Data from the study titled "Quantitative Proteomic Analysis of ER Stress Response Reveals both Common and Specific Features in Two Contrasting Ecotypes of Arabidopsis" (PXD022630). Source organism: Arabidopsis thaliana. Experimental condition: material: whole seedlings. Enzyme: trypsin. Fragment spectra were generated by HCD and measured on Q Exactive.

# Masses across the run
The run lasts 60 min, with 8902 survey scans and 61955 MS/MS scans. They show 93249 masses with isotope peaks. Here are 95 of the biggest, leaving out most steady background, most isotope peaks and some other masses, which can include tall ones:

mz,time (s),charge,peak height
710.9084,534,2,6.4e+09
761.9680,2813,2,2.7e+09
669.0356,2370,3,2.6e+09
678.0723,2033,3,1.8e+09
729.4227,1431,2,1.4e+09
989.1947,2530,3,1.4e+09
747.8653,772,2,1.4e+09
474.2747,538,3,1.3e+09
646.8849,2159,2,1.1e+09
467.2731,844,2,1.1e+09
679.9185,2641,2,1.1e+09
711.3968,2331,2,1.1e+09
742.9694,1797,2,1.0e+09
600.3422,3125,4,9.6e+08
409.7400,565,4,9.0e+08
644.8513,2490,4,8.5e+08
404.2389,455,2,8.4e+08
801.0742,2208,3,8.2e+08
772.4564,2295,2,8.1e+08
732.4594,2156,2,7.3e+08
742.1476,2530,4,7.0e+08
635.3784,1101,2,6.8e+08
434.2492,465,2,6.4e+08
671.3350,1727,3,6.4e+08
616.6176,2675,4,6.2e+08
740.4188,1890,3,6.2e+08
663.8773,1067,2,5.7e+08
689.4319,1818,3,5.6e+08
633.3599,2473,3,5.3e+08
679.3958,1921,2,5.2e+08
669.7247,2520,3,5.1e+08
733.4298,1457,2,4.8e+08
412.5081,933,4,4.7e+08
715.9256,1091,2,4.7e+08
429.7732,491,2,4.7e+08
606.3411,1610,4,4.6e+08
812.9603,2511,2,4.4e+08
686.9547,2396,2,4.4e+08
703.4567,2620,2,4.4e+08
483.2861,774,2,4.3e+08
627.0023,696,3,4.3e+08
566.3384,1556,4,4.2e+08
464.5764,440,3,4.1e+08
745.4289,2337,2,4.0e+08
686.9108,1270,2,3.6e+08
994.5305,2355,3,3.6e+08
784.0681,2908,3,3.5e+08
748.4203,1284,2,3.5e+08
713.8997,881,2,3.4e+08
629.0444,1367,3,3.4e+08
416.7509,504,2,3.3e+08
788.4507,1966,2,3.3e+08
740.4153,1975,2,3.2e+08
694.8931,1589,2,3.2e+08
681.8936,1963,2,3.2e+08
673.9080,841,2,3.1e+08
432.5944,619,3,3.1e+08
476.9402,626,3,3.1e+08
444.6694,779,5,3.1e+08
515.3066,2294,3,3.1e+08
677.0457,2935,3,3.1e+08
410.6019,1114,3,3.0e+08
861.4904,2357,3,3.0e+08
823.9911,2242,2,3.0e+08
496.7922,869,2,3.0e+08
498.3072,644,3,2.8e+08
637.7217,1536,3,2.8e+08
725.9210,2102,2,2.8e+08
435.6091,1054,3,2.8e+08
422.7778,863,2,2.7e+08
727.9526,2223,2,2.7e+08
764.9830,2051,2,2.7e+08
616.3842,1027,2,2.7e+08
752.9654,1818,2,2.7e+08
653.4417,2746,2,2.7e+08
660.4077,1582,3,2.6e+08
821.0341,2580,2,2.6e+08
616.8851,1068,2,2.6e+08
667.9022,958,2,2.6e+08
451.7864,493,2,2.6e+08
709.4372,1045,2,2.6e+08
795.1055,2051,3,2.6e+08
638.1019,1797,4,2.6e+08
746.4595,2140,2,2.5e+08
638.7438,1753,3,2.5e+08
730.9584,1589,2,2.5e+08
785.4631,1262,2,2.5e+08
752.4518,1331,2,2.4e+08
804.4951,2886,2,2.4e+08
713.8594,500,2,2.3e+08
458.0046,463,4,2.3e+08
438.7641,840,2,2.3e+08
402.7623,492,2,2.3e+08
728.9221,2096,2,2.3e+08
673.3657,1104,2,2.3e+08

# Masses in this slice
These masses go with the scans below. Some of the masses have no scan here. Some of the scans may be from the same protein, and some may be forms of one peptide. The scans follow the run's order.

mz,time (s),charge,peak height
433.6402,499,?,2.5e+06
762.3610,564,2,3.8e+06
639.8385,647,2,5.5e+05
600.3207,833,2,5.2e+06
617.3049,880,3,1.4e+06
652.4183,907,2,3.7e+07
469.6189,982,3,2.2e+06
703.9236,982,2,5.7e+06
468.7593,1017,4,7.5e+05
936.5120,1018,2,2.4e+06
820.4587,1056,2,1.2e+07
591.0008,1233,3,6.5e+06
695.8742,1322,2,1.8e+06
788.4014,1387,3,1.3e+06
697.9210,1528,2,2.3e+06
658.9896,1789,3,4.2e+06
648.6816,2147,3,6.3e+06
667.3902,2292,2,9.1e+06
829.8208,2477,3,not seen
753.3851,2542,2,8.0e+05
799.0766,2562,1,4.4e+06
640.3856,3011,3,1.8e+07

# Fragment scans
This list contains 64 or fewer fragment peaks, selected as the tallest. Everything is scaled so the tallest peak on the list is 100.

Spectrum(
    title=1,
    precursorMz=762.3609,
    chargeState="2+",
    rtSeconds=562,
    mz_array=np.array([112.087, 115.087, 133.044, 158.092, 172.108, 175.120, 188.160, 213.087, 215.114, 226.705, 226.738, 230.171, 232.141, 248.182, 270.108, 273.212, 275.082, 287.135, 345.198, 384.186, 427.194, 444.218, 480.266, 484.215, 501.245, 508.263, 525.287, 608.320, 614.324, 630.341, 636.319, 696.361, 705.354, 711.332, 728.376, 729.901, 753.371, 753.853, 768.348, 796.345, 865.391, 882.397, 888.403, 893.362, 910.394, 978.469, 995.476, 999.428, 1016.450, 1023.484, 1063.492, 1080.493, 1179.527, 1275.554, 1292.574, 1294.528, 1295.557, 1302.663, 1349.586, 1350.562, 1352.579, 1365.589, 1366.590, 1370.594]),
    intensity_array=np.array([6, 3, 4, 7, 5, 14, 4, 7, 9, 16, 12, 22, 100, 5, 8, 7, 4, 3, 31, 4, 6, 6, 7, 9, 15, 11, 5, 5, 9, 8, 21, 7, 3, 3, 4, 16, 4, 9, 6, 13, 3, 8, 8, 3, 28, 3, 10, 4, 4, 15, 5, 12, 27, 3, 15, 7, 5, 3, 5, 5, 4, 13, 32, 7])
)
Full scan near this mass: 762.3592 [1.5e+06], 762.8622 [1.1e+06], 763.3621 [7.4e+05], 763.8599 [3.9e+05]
Rank 1: (+229.16)-DYQC(+57.02)NLGPDGR 90%
Peak annotations:
- 175.120: y1
- 232.141: y2
- 444.218: y4
- 501.245: y5
- 614.324: y6
- 728.376: y7
- 888.403: y8
- 1016.450: y9
- 1179.527: y10
- 345.198: b1
- 508.263: b2
- 636.319: b3
- 796.345: b4
- 910.394: b5
- 1023.484: b6
- 1080.493: b7
- 1292.574: b9
- 1349.586: b10
- 158.092: y1-NH3
- 215.114: y2-NH3
- 427.194: y4-NH3
- 484.215: y5-NH3
- 711.332: y7-NH3
- 999.428: y9-NH3
- 893.362: b5-NH3
- 1063.492: b7-NH3
- 1275.554: b9-NH3
- 480.266: a2
- 608.320: a3
- 768.348: a4
- 882.397: a5
- 995.476: a6
- 753.371: precursor-H2O(2+)
- 753.853: precursor-NH3(2+)
- 213.087: int PD
- 270.108: int GPD
- 275.082: int C(+57.02)N
- 112.087: imm(R-NH3)
- 133.044: imm(C(cam))
- 230.171: tag ion

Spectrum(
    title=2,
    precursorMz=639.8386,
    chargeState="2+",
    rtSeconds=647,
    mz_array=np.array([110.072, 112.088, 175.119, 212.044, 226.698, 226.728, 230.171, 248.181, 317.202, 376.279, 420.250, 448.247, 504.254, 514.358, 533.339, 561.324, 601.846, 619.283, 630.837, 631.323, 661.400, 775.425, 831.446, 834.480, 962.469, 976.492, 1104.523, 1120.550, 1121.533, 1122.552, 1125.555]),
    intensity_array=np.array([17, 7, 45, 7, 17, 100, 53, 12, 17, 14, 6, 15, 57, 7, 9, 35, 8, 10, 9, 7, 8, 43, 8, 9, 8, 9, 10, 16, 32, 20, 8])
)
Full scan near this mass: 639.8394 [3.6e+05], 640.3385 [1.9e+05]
Rank 1: (+229.16)-SMLVDSNQR 90%
Peak annotations:
- 175.119: y1
- 504.254: y4
- 619.283: y5
- 831.446: y7
- 962.469: y8
- 317.202: b1
- 448.247: b2
- 561.324: b3
- 775.425: b5
- 976.492: b7
- 1104.523: b8
- 420.250: a2
- 533.339: a3
- 630.837: precursor-H2O(2+)
- 631.323: precursor-NH3(2+)
- 112.088: imm(R-NH3)
- 230.171: tag ion

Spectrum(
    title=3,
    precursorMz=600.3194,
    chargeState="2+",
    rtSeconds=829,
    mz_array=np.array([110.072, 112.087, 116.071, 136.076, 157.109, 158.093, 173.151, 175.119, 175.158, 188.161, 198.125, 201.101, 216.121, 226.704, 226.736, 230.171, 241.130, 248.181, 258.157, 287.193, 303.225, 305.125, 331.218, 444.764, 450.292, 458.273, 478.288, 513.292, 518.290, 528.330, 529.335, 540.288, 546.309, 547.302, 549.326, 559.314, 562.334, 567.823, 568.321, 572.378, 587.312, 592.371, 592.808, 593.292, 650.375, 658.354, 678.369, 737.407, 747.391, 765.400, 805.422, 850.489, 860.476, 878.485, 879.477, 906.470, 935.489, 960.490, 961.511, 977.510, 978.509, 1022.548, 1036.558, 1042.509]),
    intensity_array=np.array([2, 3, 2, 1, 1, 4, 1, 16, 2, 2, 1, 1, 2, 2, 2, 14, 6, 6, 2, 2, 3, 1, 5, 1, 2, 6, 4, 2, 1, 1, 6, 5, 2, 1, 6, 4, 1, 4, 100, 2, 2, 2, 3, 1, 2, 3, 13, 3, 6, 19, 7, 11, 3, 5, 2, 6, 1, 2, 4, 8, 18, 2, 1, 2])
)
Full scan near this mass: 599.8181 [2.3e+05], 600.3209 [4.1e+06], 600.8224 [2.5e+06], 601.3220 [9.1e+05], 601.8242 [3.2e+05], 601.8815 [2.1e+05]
Rank 1: (+229.16)-TFAESIM(+15.99)R 90%
Peak annotations:
- 175.119: y1
- 331.218: b1
- 478.288: b2
- 549.326: b3
- 678.369: b4
- 765.400: b5
- 878.485: b6
- 157.109: y1-H2O
- 158.093: y1-NH3
- 258.157: y2-CH4SO
- 305.125: y2-NH3
- 458.273: y4-CH4SO
- 587.312: y5-CH4SO
- 658.354: y6-CH4SO
- 805.422: y7-CH4SO
- 747.391: b5-H2O
- 860.476: b6-H2O
- 961.511: b7-CH4SO
- 303.225: a1
- 450.292: a2
- 650.375: a4
- 737.407: a5
- 850.489: a6
- 568.321: precursor-CH4SO(2+)
- 112.087: imm(R-NH3)
- 230.171: tag ion
- 879.477: b6 M+1

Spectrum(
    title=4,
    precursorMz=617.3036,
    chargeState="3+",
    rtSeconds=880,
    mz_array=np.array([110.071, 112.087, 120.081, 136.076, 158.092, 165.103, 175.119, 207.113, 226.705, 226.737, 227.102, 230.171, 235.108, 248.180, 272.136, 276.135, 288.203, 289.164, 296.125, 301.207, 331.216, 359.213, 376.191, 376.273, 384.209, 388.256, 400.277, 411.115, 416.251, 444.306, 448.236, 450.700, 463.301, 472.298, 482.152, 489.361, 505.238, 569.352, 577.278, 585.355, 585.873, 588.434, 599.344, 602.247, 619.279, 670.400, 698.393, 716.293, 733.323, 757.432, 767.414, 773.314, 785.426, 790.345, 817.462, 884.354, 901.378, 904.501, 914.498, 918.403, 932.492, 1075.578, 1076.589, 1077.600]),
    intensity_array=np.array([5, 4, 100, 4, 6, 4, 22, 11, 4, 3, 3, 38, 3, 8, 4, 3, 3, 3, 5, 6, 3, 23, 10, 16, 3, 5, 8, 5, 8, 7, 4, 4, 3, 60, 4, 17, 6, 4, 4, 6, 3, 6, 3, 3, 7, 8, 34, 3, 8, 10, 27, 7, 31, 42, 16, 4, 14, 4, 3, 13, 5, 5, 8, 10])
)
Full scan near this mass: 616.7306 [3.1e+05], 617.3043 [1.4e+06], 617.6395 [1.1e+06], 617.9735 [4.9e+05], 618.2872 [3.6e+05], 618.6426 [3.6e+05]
Rank 1: (+229.16)-ELPESFQGNNESNR 99%
Peak annotations:
- 175.119: y1
- 289.164: y2
- 376.191: y3
- 505.238: y4
- 619.279: y5
- 733.323: y6
- 790.345: y7
- 918.403: y8
- 359.213: b1
- 472.298: b2
- 569.352: b3
- 698.393: b4
- 785.426: b5
- 932.492: b6
- 158.092: y1-NH3
- 272.136: y2-NH3
- 602.247: y5-NH3
- 716.293: y6-NH3
- 773.314: y7-NH3
- 901.378: y8-NH3
- 450.700: y8-H2O(2+)
- 767.414: b5-H2O
- 331.216: a1
- 444.306: a2
- 670.400: a4
- 757.432: a5
- 904.501: a6
- 207.113: int SF-CO
- 227.102: int PE
- 235.108: int SF
- 276.135: int FQ
- 112.087: imm(R-NH3)
- 120.081: imm(F)
- 230.171: tag ion

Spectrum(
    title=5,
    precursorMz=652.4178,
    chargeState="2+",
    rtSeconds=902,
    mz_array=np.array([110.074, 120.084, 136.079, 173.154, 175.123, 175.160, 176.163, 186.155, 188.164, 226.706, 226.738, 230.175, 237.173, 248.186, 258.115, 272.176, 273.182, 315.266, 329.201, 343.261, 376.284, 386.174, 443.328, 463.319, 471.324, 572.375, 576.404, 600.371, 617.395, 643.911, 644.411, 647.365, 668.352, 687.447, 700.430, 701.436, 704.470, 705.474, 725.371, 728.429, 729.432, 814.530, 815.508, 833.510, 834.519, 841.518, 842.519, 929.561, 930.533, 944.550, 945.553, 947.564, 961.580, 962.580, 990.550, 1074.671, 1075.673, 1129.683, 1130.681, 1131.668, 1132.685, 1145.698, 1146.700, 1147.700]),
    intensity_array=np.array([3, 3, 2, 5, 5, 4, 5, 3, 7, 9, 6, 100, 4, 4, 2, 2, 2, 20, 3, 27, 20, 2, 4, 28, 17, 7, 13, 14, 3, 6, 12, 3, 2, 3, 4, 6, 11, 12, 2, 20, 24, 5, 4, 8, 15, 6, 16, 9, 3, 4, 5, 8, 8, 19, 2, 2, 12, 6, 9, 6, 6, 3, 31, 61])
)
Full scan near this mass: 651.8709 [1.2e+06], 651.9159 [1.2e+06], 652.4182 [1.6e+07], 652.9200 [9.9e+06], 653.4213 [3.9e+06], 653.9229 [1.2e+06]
Rank 1: (+229.16)-LQEQISK(+229.16) 95%
Peak annotations:
- 376.284: y1
- 463.319: y2
- 576.404: y3
- 704.470: y4
- 833.510: y5
- 961.580: y6
- 343.261: b1
- 471.324: b2
- 600.371: b3
- 728.429: b4
- 841.518: b5
- 687.447: y4-NH3
- 815.508: y5-H2O
- 944.550: y6-NH3
- 315.266: a1
- 443.328: a2
- 572.375: a3
- 700.430: a4
- 643.911: precursor-NH3(2+)
- 386.174: int QEQ
- 230.175: tag ion

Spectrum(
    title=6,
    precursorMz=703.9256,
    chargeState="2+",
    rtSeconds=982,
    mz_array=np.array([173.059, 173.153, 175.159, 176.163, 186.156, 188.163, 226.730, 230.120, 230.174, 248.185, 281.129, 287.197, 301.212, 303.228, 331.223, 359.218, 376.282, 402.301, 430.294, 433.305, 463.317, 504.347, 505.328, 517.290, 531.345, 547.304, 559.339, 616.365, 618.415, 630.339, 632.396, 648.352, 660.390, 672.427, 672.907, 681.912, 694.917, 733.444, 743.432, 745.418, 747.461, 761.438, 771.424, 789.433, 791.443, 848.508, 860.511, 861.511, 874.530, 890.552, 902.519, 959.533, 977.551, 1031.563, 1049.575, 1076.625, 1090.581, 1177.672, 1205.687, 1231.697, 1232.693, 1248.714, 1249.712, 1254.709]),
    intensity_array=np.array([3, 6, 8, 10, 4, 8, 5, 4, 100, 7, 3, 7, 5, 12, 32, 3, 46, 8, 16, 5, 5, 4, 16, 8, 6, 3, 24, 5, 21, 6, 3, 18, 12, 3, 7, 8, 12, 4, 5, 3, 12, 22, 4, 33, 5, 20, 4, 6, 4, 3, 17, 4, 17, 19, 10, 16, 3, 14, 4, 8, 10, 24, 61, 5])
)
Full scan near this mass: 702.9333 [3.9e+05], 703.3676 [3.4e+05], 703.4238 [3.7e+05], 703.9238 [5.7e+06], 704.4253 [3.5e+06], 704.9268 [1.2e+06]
Rank 1: (+229.16)-TVETELEK(+229.16) 99%
Peak annotations:
- 376.282: y1
- 505.328: y2
- 618.415: y3
- 747.461: y4
- 848.508: y5
- 977.551: y6
- 1076.625: y7
- 331.223: b1
- 430.294: b2
- 559.339: b3
- 660.390: b4
- 789.433: b5
- 902.519: b6
- 1031.563: b7
- 959.533: y6-H2O
- 771.424: b5-H2O
- 303.228: a1
- 402.301: a2
- 531.345: a3
- 632.396: a4
- 761.438: a5
- 874.530: a6
- 694.917: precursor-H2O(2+)
- 230.174: tag ion

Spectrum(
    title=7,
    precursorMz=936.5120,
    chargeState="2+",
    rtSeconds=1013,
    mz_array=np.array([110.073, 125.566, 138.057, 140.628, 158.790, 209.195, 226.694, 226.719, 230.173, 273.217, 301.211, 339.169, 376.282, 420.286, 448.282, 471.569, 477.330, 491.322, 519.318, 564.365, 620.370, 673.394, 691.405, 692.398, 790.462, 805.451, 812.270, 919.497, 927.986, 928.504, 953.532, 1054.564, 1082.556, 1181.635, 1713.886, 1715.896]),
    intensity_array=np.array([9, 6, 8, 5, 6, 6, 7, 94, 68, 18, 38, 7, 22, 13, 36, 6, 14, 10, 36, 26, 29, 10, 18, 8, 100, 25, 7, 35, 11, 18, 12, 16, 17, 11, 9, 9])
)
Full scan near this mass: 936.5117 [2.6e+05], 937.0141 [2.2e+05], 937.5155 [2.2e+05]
Rank 1: (+229.16)-AFATANNYPESTK(+229.16) 99%
Peak annotations:
- 376.282: y1
- 477.330: y2
- 564.365: y3
- 790.462: y5
- 953.532: y6
- 301.211: b1
- 448.282: b2
- 519.318: b3
- 620.370: b4
- 691.405: b5
- 805.451: b6
- 919.497: b7
- 1082.556: b8
- 673.394: b5-H2O
- 273.217: a1
- 420.286: a2
- 491.322: a3
- 1054.564: a8
- 927.986: precursor-NH3(2+)
- 230.173: tag ion
- 692.398: b5 M+1

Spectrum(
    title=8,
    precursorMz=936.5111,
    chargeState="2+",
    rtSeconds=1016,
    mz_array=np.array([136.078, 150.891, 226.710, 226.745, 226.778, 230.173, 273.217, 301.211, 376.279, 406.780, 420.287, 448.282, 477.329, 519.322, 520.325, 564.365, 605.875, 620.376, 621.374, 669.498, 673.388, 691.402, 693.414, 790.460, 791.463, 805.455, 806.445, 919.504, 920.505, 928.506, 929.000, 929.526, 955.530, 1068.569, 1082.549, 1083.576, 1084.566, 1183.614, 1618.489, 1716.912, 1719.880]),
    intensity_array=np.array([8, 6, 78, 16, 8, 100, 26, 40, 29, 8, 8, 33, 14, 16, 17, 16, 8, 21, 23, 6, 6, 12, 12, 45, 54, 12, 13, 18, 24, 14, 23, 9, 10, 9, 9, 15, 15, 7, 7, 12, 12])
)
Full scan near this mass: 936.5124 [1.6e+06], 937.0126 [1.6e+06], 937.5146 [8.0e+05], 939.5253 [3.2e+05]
The same precursor as scan 7 and at about the same time. Recurring here: that scan's b5, b6, b7, b8, y1, y2, y3 and y5.
Rank 1: (+229.16)-AFATANNYPESTK(+229.16) 99%
Peak annotations:
- 376.279: y1
- 477.329: y2
- 564.365: y3
- 693.414: y4
- 790.460: y5
- 301.211: b1
- 448.282: b2
- 519.322: b3
- 620.376: b4
- 691.402: b5
- 805.455: b6
- 919.504: b7
- 1082.549: b8
- 673.388: b5-H2O
- 273.217: a1
- 420.287: a2
- 136.078: imm(Y)
- 230.173: tag ion

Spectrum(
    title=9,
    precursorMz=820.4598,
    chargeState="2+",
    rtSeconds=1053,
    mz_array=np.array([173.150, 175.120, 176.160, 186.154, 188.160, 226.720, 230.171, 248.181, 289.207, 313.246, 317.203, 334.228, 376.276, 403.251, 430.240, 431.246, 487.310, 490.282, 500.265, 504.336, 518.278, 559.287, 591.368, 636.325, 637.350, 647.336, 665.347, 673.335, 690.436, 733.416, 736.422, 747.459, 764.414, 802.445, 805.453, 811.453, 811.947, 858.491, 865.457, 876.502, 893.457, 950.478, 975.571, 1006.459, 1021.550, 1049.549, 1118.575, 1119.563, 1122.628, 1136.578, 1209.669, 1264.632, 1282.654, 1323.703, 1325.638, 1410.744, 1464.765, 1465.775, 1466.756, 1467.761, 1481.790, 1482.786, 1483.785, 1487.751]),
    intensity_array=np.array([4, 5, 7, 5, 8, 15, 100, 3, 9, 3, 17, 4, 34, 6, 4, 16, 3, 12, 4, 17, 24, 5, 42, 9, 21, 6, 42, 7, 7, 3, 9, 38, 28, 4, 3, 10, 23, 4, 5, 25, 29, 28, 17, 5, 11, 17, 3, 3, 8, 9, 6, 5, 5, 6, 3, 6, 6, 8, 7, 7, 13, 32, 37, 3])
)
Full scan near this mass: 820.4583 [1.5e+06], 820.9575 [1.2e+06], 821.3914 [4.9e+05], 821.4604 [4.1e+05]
Rank 1: (+229.16)-SNSFVEGVSQK(+229.16) 90%
Peak annotations:
- 376.276: y1
- 504.336: y2
- 591.368: y3
- 690.436: y4
- 747.459: y5
- 876.502: y6
- 975.571: y7
- 1122.628: y8
- 1209.669: y9
- 1323.703: y10
- 317.203: b1
- 431.246: b2
- 518.278: b3
- 665.347: b4
- 764.414: b5
- 893.457: b6
- 950.478: b7
- 1049.549: b8
- 1136.578: b9
- 1264.632: b10
- 487.310: y2-NH3
- 858.491: y6-H2O
- 430.240: y6-NH3(2+)
- 500.265: b3-H2O
- 647.336: b4-H2O
- 1118.575: b9-H2O
- 1119.563: b9-NH3
- 289.207: a1
- 403.251: a2
- 490.282: a3
- 637.350: a4
- 736.422: a5
- 865.457: a6
- 1021.550: a8
- 811.453: precursor-H2O(2+)
- 811.947: precursor-NH3(2+)
- 230.171: tag ion

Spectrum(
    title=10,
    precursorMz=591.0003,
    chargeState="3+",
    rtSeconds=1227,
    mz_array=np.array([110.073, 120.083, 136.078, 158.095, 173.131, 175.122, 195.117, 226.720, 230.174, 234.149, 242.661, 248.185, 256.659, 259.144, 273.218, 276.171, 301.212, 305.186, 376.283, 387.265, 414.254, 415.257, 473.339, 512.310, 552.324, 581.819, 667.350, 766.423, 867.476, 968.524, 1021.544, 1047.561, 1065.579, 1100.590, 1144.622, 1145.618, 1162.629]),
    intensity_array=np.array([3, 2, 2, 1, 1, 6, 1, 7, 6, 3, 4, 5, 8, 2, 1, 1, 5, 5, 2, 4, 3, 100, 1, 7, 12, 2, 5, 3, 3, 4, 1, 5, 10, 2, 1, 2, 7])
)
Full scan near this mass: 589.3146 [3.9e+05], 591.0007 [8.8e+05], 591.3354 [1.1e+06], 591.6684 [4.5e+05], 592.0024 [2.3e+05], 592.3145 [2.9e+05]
Rank 1: (+229.16)-ANPPPPTTVDYITR 99%
Peak annotations:
- 175.122: y1
- 276.171: y2
- 552.324: y4
- 667.350: y5
- 766.423: y6
- 867.476: y7
- 968.524: y8
- 1065.579: y9
- 1162.629: y10
- 581.819: y10(2+)
- 301.212: b1
- 415.257: b2
- 512.310: b3
- 158.095: y1-NH3
- 259.144: y2-NH3
- 1047.561: y9-H2O
- 1144.622: y10-H2O
- 273.218: a1
- 387.265: a2
- 195.117: int PP
- 136.078: imm(Y)
- 230.174: tag ion
- 1145.618: y10-H2O M+1

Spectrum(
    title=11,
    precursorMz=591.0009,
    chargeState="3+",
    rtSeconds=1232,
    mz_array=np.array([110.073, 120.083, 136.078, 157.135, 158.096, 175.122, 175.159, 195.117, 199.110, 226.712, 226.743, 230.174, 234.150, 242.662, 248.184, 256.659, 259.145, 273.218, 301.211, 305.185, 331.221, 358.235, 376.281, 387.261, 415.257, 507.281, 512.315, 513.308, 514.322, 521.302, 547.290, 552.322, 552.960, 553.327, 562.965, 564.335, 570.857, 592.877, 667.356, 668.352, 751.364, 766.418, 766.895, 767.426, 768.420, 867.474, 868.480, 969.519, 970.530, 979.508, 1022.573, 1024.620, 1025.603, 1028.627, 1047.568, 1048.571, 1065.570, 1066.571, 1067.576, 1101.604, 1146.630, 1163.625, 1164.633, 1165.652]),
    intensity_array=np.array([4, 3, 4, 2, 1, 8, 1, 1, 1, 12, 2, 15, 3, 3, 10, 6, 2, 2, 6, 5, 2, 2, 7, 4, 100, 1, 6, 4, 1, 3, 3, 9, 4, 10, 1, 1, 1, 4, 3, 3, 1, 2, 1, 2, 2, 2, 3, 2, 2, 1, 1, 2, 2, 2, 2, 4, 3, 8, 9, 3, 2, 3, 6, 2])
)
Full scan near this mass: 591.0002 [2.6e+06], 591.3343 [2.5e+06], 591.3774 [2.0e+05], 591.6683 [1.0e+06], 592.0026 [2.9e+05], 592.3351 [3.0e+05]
The same precursor as scan 10 and at about the same time. Recurring here: scan 10's b2, b3, y1, y4, y5, y6, y7 and y9.
Rank 1: (+229.16)-ANPPPPTTVDYITR 99%
Peak annotations:
- 175.122: y1
- 552.322: y4
- 667.356: y5
- 766.418: y6
- 867.474: y7
- 1065.570: y9
- 301.211: b1
- 415.257: b2
- 512.315: b3
- 158.096: y1-NH3
- 259.145: y2-NH3
- 1047.568: y9-H2O
- 273.218: a1
- 387.261: a2
- 195.117: int PP
- 199.110: int PT
- 136.078: imm(Y)
- 230.174: tag ion

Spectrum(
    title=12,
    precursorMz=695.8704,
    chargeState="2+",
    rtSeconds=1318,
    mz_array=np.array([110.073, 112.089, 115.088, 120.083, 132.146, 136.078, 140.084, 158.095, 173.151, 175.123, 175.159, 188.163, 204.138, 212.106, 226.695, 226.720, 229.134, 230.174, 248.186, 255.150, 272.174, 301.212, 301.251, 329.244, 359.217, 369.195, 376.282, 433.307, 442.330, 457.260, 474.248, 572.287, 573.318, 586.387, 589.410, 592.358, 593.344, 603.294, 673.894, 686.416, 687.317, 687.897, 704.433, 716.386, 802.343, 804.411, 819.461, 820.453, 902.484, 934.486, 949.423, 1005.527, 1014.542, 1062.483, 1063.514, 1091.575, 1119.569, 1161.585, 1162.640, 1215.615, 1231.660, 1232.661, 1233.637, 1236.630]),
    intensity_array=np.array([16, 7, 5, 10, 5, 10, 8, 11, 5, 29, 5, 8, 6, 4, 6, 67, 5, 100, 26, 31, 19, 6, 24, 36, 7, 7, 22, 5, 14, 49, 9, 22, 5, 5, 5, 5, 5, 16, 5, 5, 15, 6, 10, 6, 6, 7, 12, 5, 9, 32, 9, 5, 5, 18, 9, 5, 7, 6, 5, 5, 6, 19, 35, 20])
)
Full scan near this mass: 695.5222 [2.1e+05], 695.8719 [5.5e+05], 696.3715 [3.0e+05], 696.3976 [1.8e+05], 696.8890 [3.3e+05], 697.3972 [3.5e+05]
Rank 1: (+229.16)-VLFDDDANPR 99%
Peak annotations:
- 175.123: y1
- 272.174: y2
- 457.260: y4
- 572.287: y5
- 687.317: y6
- 802.343: y7
- 949.423: y8
- 329.244: b1
- 442.330: b2
- 589.410: b3
- 704.433: b4
- 819.461: b5
- 934.486: b6
- 1005.527: b7
- 1119.569: b8
- 158.095: y1-NH3
- 255.150: y2-NH3
- 369.195: y3-NH3
- 686.416: b4-H2O
- 301.251: a1
- 1091.575: a8
- 212.106: int NP
- 112.089: imm(R-NH3)
- 120.083: imm(F)
- 230.174: tag ion
- 820.453: b5 M+1

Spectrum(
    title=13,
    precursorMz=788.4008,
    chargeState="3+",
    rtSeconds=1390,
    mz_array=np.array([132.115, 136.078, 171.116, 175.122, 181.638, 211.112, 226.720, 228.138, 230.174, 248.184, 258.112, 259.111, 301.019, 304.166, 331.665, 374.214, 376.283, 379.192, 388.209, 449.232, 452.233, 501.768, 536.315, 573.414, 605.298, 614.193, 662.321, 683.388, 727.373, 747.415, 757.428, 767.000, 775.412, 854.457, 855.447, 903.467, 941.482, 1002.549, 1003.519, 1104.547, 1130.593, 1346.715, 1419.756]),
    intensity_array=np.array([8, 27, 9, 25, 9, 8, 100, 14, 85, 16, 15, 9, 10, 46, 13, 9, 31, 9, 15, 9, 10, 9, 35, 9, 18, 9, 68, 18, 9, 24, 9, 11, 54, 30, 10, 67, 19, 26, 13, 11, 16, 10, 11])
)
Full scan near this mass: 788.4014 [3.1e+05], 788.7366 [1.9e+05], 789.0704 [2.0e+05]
Rank 1: (+229.16)-C(+57.02)SQGIQVQEYSGNFC(+57.02)K(+229.16) 99%
Peak annotations:
- 376.283: y1
- 536.315: y2
- 683.388: y3
- 854.457: y5
- 941.482: y6
- 1104.547: y7
- 605.298: b3
- 662.321: b4
- 775.412: b5
- 903.467: b6
- 1002.549: b7
- 1130.593: b8
- 449.232: a2
- 747.415: a5
- 171.116: int GI
- 228.138: int QV
- 258.112: int QE
- 259.111: int SGN
- 136.078: imm(Y)
- 230.174: tag ion
- 855.447: y5 M+1

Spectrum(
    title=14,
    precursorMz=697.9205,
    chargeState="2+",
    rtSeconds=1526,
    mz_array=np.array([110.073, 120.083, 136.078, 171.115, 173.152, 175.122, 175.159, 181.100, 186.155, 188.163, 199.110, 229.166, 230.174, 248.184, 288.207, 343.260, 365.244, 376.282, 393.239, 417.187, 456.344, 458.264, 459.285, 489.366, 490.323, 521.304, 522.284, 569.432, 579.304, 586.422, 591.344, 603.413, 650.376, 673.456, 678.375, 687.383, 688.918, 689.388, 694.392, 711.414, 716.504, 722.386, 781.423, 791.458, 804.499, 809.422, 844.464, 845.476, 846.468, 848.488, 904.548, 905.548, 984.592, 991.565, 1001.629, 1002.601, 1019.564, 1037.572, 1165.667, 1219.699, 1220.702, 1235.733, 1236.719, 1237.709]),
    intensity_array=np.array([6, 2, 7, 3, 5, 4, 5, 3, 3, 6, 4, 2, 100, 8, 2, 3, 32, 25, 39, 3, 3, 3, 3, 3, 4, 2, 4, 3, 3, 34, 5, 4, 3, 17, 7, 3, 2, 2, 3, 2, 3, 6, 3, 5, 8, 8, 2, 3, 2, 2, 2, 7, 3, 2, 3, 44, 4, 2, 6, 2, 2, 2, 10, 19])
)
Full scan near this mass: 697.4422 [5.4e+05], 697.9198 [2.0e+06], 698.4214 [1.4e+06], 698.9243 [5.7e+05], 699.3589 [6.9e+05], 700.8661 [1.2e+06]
Rank 1: (+229.16)-YPTMSPLK(+229.16) 99%
Peak annotations:
- 376.282: y1
- 489.366: y2
- 586.422: y3
- 673.456: y4
- 804.499: y5
- 905.548: y6
- 1002.601: y7
- 393.239: b1
- 591.344: b3
- 722.386: b4
- 809.422: b5
- 1019.564: b7
- 984.592: y7-H2O
- 365.244: a1
- 694.392: a4
- 781.423: a5
- 991.565: a7
- 688.918: precursor-H2O(2+)
- 171.115: int PT-CO
- 181.100: int PT-H2O
- 199.110: int PT
- 417.187: int PTMS
- 136.078: imm(Y)
- 230.174: tag ion
Probably co-isolated: (+229.16)-YEGVILNK(+229.16) (2+, m/z 697.44): y2 490.323, b2 522.284, b3 579.304, y3 603.413, b4 678.375, y4 716.504, b5 791.458, b6 904.548, y7 1001.629

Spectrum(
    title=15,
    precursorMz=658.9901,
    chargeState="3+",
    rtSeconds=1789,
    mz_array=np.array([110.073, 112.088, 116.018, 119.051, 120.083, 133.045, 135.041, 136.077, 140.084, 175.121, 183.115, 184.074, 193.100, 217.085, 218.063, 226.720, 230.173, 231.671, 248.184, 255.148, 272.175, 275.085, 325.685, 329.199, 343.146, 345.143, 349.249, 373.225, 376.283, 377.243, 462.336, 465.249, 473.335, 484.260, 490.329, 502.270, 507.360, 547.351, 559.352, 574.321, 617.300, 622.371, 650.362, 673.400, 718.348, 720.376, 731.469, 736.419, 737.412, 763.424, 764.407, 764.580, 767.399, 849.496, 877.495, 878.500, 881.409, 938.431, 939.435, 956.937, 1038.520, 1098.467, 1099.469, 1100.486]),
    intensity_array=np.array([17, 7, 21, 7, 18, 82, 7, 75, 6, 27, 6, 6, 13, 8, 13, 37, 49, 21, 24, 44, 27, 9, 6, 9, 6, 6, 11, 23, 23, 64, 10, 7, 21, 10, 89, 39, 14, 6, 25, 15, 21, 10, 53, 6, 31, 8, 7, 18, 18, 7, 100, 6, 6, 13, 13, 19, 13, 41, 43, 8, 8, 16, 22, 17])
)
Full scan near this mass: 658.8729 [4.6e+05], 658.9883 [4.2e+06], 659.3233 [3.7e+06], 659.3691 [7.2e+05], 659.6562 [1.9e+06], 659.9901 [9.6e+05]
Rank 1: (+229.16)-FIC(+57.02)NLC(+57.02)GYTDETPR 99%
Peak annotations:
- 175.121: y1
- 272.175: y2
- 373.225: y3
- 502.270: y4
- 617.300: y5
- 718.348: y6
- 881.409: y7
- 938.431: y8
- 1098.467: y9
- 377.243: b1
- 490.329: b2
- 650.362: b3
- 764.407: b4
- 877.495: b5
- 255.148: y2-NH3
- 484.260: y4-H2O
- 349.249: a1
- 462.336: a2
- 622.371: a3
- 736.419: a4
- 849.496: a5
- 217.085: int TD
- 218.063: int C(+57.02)G
- 275.085: int C(+57.02)N
- 112.088: imm(R-NH3)
- 120.083: imm(F)
- 133.045: imm(C(cam))
- 136.077: imm(Y)
- 230.173: tag ion
- 939.435: y8 M+1

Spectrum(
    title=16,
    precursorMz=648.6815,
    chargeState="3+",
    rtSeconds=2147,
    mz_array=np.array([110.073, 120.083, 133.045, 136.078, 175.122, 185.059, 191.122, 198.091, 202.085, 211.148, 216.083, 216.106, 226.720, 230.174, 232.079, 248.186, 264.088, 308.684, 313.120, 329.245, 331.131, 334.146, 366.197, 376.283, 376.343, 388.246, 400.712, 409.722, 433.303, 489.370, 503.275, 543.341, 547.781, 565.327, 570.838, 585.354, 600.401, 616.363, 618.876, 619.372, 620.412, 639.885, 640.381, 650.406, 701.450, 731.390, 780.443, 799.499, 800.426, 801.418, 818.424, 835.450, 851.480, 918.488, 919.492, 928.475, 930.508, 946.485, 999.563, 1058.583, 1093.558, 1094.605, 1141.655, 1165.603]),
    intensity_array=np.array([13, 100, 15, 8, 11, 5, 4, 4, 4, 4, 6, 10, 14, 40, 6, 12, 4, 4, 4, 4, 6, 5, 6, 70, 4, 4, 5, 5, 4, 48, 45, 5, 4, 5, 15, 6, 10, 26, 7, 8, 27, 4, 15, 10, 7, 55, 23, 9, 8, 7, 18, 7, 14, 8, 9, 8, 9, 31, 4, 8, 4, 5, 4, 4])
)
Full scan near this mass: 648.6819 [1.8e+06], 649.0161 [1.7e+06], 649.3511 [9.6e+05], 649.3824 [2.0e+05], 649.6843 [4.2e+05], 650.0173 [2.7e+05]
Rank 1: (+229.16)-SADLDSQFAC(+57.02)MLK(+229.16) 99%
Peak annotations:
- 376.283: y1
- 489.370: y2
- 620.412: y3
- 780.443: y4
- 851.480: y5
- 388.246: b2
- 503.275: b3
- 616.363: b4
- 731.390: b5
- 818.424: b6
- 946.485: b7
- 1093.558: b8
- 928.475: b7-H2O
- 918.488: a7
- 198.091: int SQ-H2O
- 216.106: int SQ
- 232.079: int AC(+57.02)
- 313.120: int DSQ-H2O
- 331.131: int DSQ
- 120.083: imm(F)
- 133.045: imm(C(cam))
- 230.174: tag ion
- 919.492: a7 M+1

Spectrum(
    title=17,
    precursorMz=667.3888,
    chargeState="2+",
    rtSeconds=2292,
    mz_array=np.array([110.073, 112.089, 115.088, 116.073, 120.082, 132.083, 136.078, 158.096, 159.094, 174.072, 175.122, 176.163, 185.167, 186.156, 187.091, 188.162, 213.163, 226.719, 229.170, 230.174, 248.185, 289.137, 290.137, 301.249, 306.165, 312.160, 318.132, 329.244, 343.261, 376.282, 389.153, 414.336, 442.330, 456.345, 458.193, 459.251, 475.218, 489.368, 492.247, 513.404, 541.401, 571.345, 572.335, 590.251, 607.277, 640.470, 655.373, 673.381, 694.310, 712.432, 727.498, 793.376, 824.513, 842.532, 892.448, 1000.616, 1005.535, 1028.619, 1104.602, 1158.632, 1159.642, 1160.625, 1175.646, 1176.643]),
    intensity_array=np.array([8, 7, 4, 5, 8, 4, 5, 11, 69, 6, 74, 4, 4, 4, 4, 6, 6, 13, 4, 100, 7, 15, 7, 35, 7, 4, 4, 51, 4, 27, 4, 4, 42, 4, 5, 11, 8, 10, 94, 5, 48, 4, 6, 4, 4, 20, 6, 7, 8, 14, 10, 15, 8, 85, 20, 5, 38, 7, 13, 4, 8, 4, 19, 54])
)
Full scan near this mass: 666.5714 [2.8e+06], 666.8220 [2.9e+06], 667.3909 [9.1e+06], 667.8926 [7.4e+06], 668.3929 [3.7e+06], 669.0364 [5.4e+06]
Rank 1: (+229.16)-VLVVSDWMR 99%
Peak annotations:
- 175.122: y1
- 306.165: y2
- 492.247: y3
- 607.277: y4
- 694.310: y5
- 793.376: y6
- 892.448: y7
- 1005.535: y8
- 329.244: b1
- 442.330: b2
- 541.401: b3
- 640.470: b4
- 727.498: b5
- 842.532: b6
- 1028.619: b7
- 158.096: y1-NH3
- 289.137: y2-NH3
- 475.218: y3-NH3
- 590.251: y4-NH3
- 301.249: a1
- 414.336: a2
- 513.404: a3
- 1000.616: a7
- 185.167: int LV-CO
- 213.163: int LV
- 290.137: int WM-CO
- 318.132: int WM
- 389.153: int SDW
- 112.089: imm(R-NH3)
- 159.094: imm(W)
- 230.174: tag ion

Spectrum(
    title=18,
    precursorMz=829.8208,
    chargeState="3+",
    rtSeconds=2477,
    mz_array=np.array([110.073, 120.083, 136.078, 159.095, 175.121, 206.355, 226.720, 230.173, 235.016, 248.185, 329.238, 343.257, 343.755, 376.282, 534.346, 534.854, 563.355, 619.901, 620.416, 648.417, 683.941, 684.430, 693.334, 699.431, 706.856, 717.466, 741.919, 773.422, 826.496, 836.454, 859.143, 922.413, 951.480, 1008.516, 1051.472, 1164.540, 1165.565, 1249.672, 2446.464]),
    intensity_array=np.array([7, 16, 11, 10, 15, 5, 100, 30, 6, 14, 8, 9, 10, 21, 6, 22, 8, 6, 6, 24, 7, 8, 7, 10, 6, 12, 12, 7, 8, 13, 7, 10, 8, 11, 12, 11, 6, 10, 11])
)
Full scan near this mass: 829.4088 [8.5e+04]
Rank 1: (+229.16)-VK(+229.16)PGLDGLGALGDAGWYAIR 99%
Peak annotations:
- 175.121: y1
- 836.454: y7
- 951.480: y8
- 1008.516: y9
- 1249.672: y12
- 329.238: b1
- 343.755: b2(2+)
- 534.854: b6(2+)
- 563.355: b7(2+)
- 619.901: b8(2+)
- 648.417: b9(2+)
- 683.941: b10(2+)
- 826.496: b13(2+)
- 136.078: imm(Y)
- 159.095: imm(W)
- 230.173: tag ion
- 684.430: b10(2+) M+1

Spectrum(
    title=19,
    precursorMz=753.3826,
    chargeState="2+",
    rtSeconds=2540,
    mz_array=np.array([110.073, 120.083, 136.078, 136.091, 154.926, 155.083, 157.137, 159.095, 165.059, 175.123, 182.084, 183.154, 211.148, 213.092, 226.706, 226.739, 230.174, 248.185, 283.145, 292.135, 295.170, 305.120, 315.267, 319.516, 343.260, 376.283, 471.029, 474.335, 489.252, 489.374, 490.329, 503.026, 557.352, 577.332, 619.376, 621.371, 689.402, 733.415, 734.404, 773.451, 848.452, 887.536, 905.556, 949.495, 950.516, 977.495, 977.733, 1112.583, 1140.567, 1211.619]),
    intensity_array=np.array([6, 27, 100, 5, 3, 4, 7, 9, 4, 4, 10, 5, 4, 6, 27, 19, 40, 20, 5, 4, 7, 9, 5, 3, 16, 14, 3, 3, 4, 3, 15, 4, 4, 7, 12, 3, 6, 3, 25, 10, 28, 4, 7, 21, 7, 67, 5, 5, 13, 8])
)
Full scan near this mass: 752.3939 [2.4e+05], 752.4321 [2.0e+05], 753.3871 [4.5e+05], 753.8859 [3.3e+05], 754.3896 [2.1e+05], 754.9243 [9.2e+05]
Rank 1: (+229.16)-LFEDNEYALY 99%
Peak annotations:
- 182.084: y1
- 295.170: y2
- 343.260: b1
- 490.329: b2
- 619.376: b3
- 734.404: b4
- 848.452: b5
- 977.495: b6
- 1140.567: b7
- 315.267: a1
- 949.495: a6
- 120.083: imm(F)
- 136.078: imm(Y)
- 230.174: tag ion

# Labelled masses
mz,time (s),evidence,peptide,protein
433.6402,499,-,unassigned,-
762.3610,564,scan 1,(+229.16)-DYQC(+57.02)NLGPDGR,SEC24B
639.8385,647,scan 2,(+229.16)-SMLVDSNQR,MTA
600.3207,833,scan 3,(+229.16)-TFAESIM(+15.99)R,VHA-C
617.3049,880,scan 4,(+229.16)-ELPESFQGNNESNR,MTA
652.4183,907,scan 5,(+229.16)-LQEQISK(+229.16),VHA-C (or a close relative)
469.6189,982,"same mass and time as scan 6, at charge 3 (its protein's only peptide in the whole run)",(+229.16)-TVETELEK(+229.16),HIR2 (rests on one peptide)
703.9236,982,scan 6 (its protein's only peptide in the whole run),(+229.16)-TVETELEK(+229.16),HIR2 (rests on one peptide)
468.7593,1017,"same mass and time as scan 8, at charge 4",(+229.16)-AFATANNYPESTK(+229.16),At4g09670
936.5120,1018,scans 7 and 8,(+229.16)-AFATANNYPESTK(+229.16),At4g09670
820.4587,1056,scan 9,(+229.16)-SNSFVEGVSQK(+229.16),VHA-C
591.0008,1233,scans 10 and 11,(+229.16)-ANPPPPTTVDYITR,SEC24B
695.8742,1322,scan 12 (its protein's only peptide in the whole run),(+229.16)-VLFDDDANPR,BSK8 (rests on one peptide)
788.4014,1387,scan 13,(+229.16)-C(+57.02)SQGIQVQEYSGNFC(+57.02)K(+229.16),SEC24B (or a close relative)
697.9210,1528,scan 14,(+229.16)-YPTMSPLK(+229.16),VHA-C
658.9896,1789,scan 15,(+229.16)-FIC(+57.02)NLC(+57.02)GYTDETPR,SEC24B
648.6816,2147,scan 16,(+229.16)-SADLDSQFAC(+57.02)MLK(+229.16),SEC24B
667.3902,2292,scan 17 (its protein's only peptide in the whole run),(+229.16)-VLVVSDWMR,NDB2 (or a close relative) (rests on one peptide)
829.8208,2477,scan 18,(+229.16)-VK(+229.16)PGLDGLGALGDAGWYAIR,At4g09670
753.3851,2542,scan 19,(+229.16)-LFEDNEYALY,VHA-C
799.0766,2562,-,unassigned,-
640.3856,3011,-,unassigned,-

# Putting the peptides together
- Scans 1, 10, 11, 13, 15 and 16: 5 peptides of Protein transport protein SEC24 B (SEC24B, Q9M291). These scans cover residues 359-372, 453-477, 759-774 and 843-855 of its 1096 residues. 1 of the peptides could also come from a close relative.
- Scans 2 and 4: 2 peptides of N(6)-adenosine-methyltransferase MT-A70-like (MTA, O82486). These scans cover residues 99-107 and 215-228 of its 685 residues.
- Scans 3, 5, 9, 14 and 19: 5 peptides of V-type proton ATPase subunit C (VHA-C, Q9SDS7). These scans cover residues 23-29, 62-72, 112-119, 215-224 and 301-308 of its 375 residues. 1 of the peptides could also come from a close relative.
- Scans 7, 8 and 18: 2 peptides of Uncharacterized oxidoreductase At4g09670 (At4g09670, Q9SZ83). These scans cover residues 46-58 and 175-194 of its 362 residues.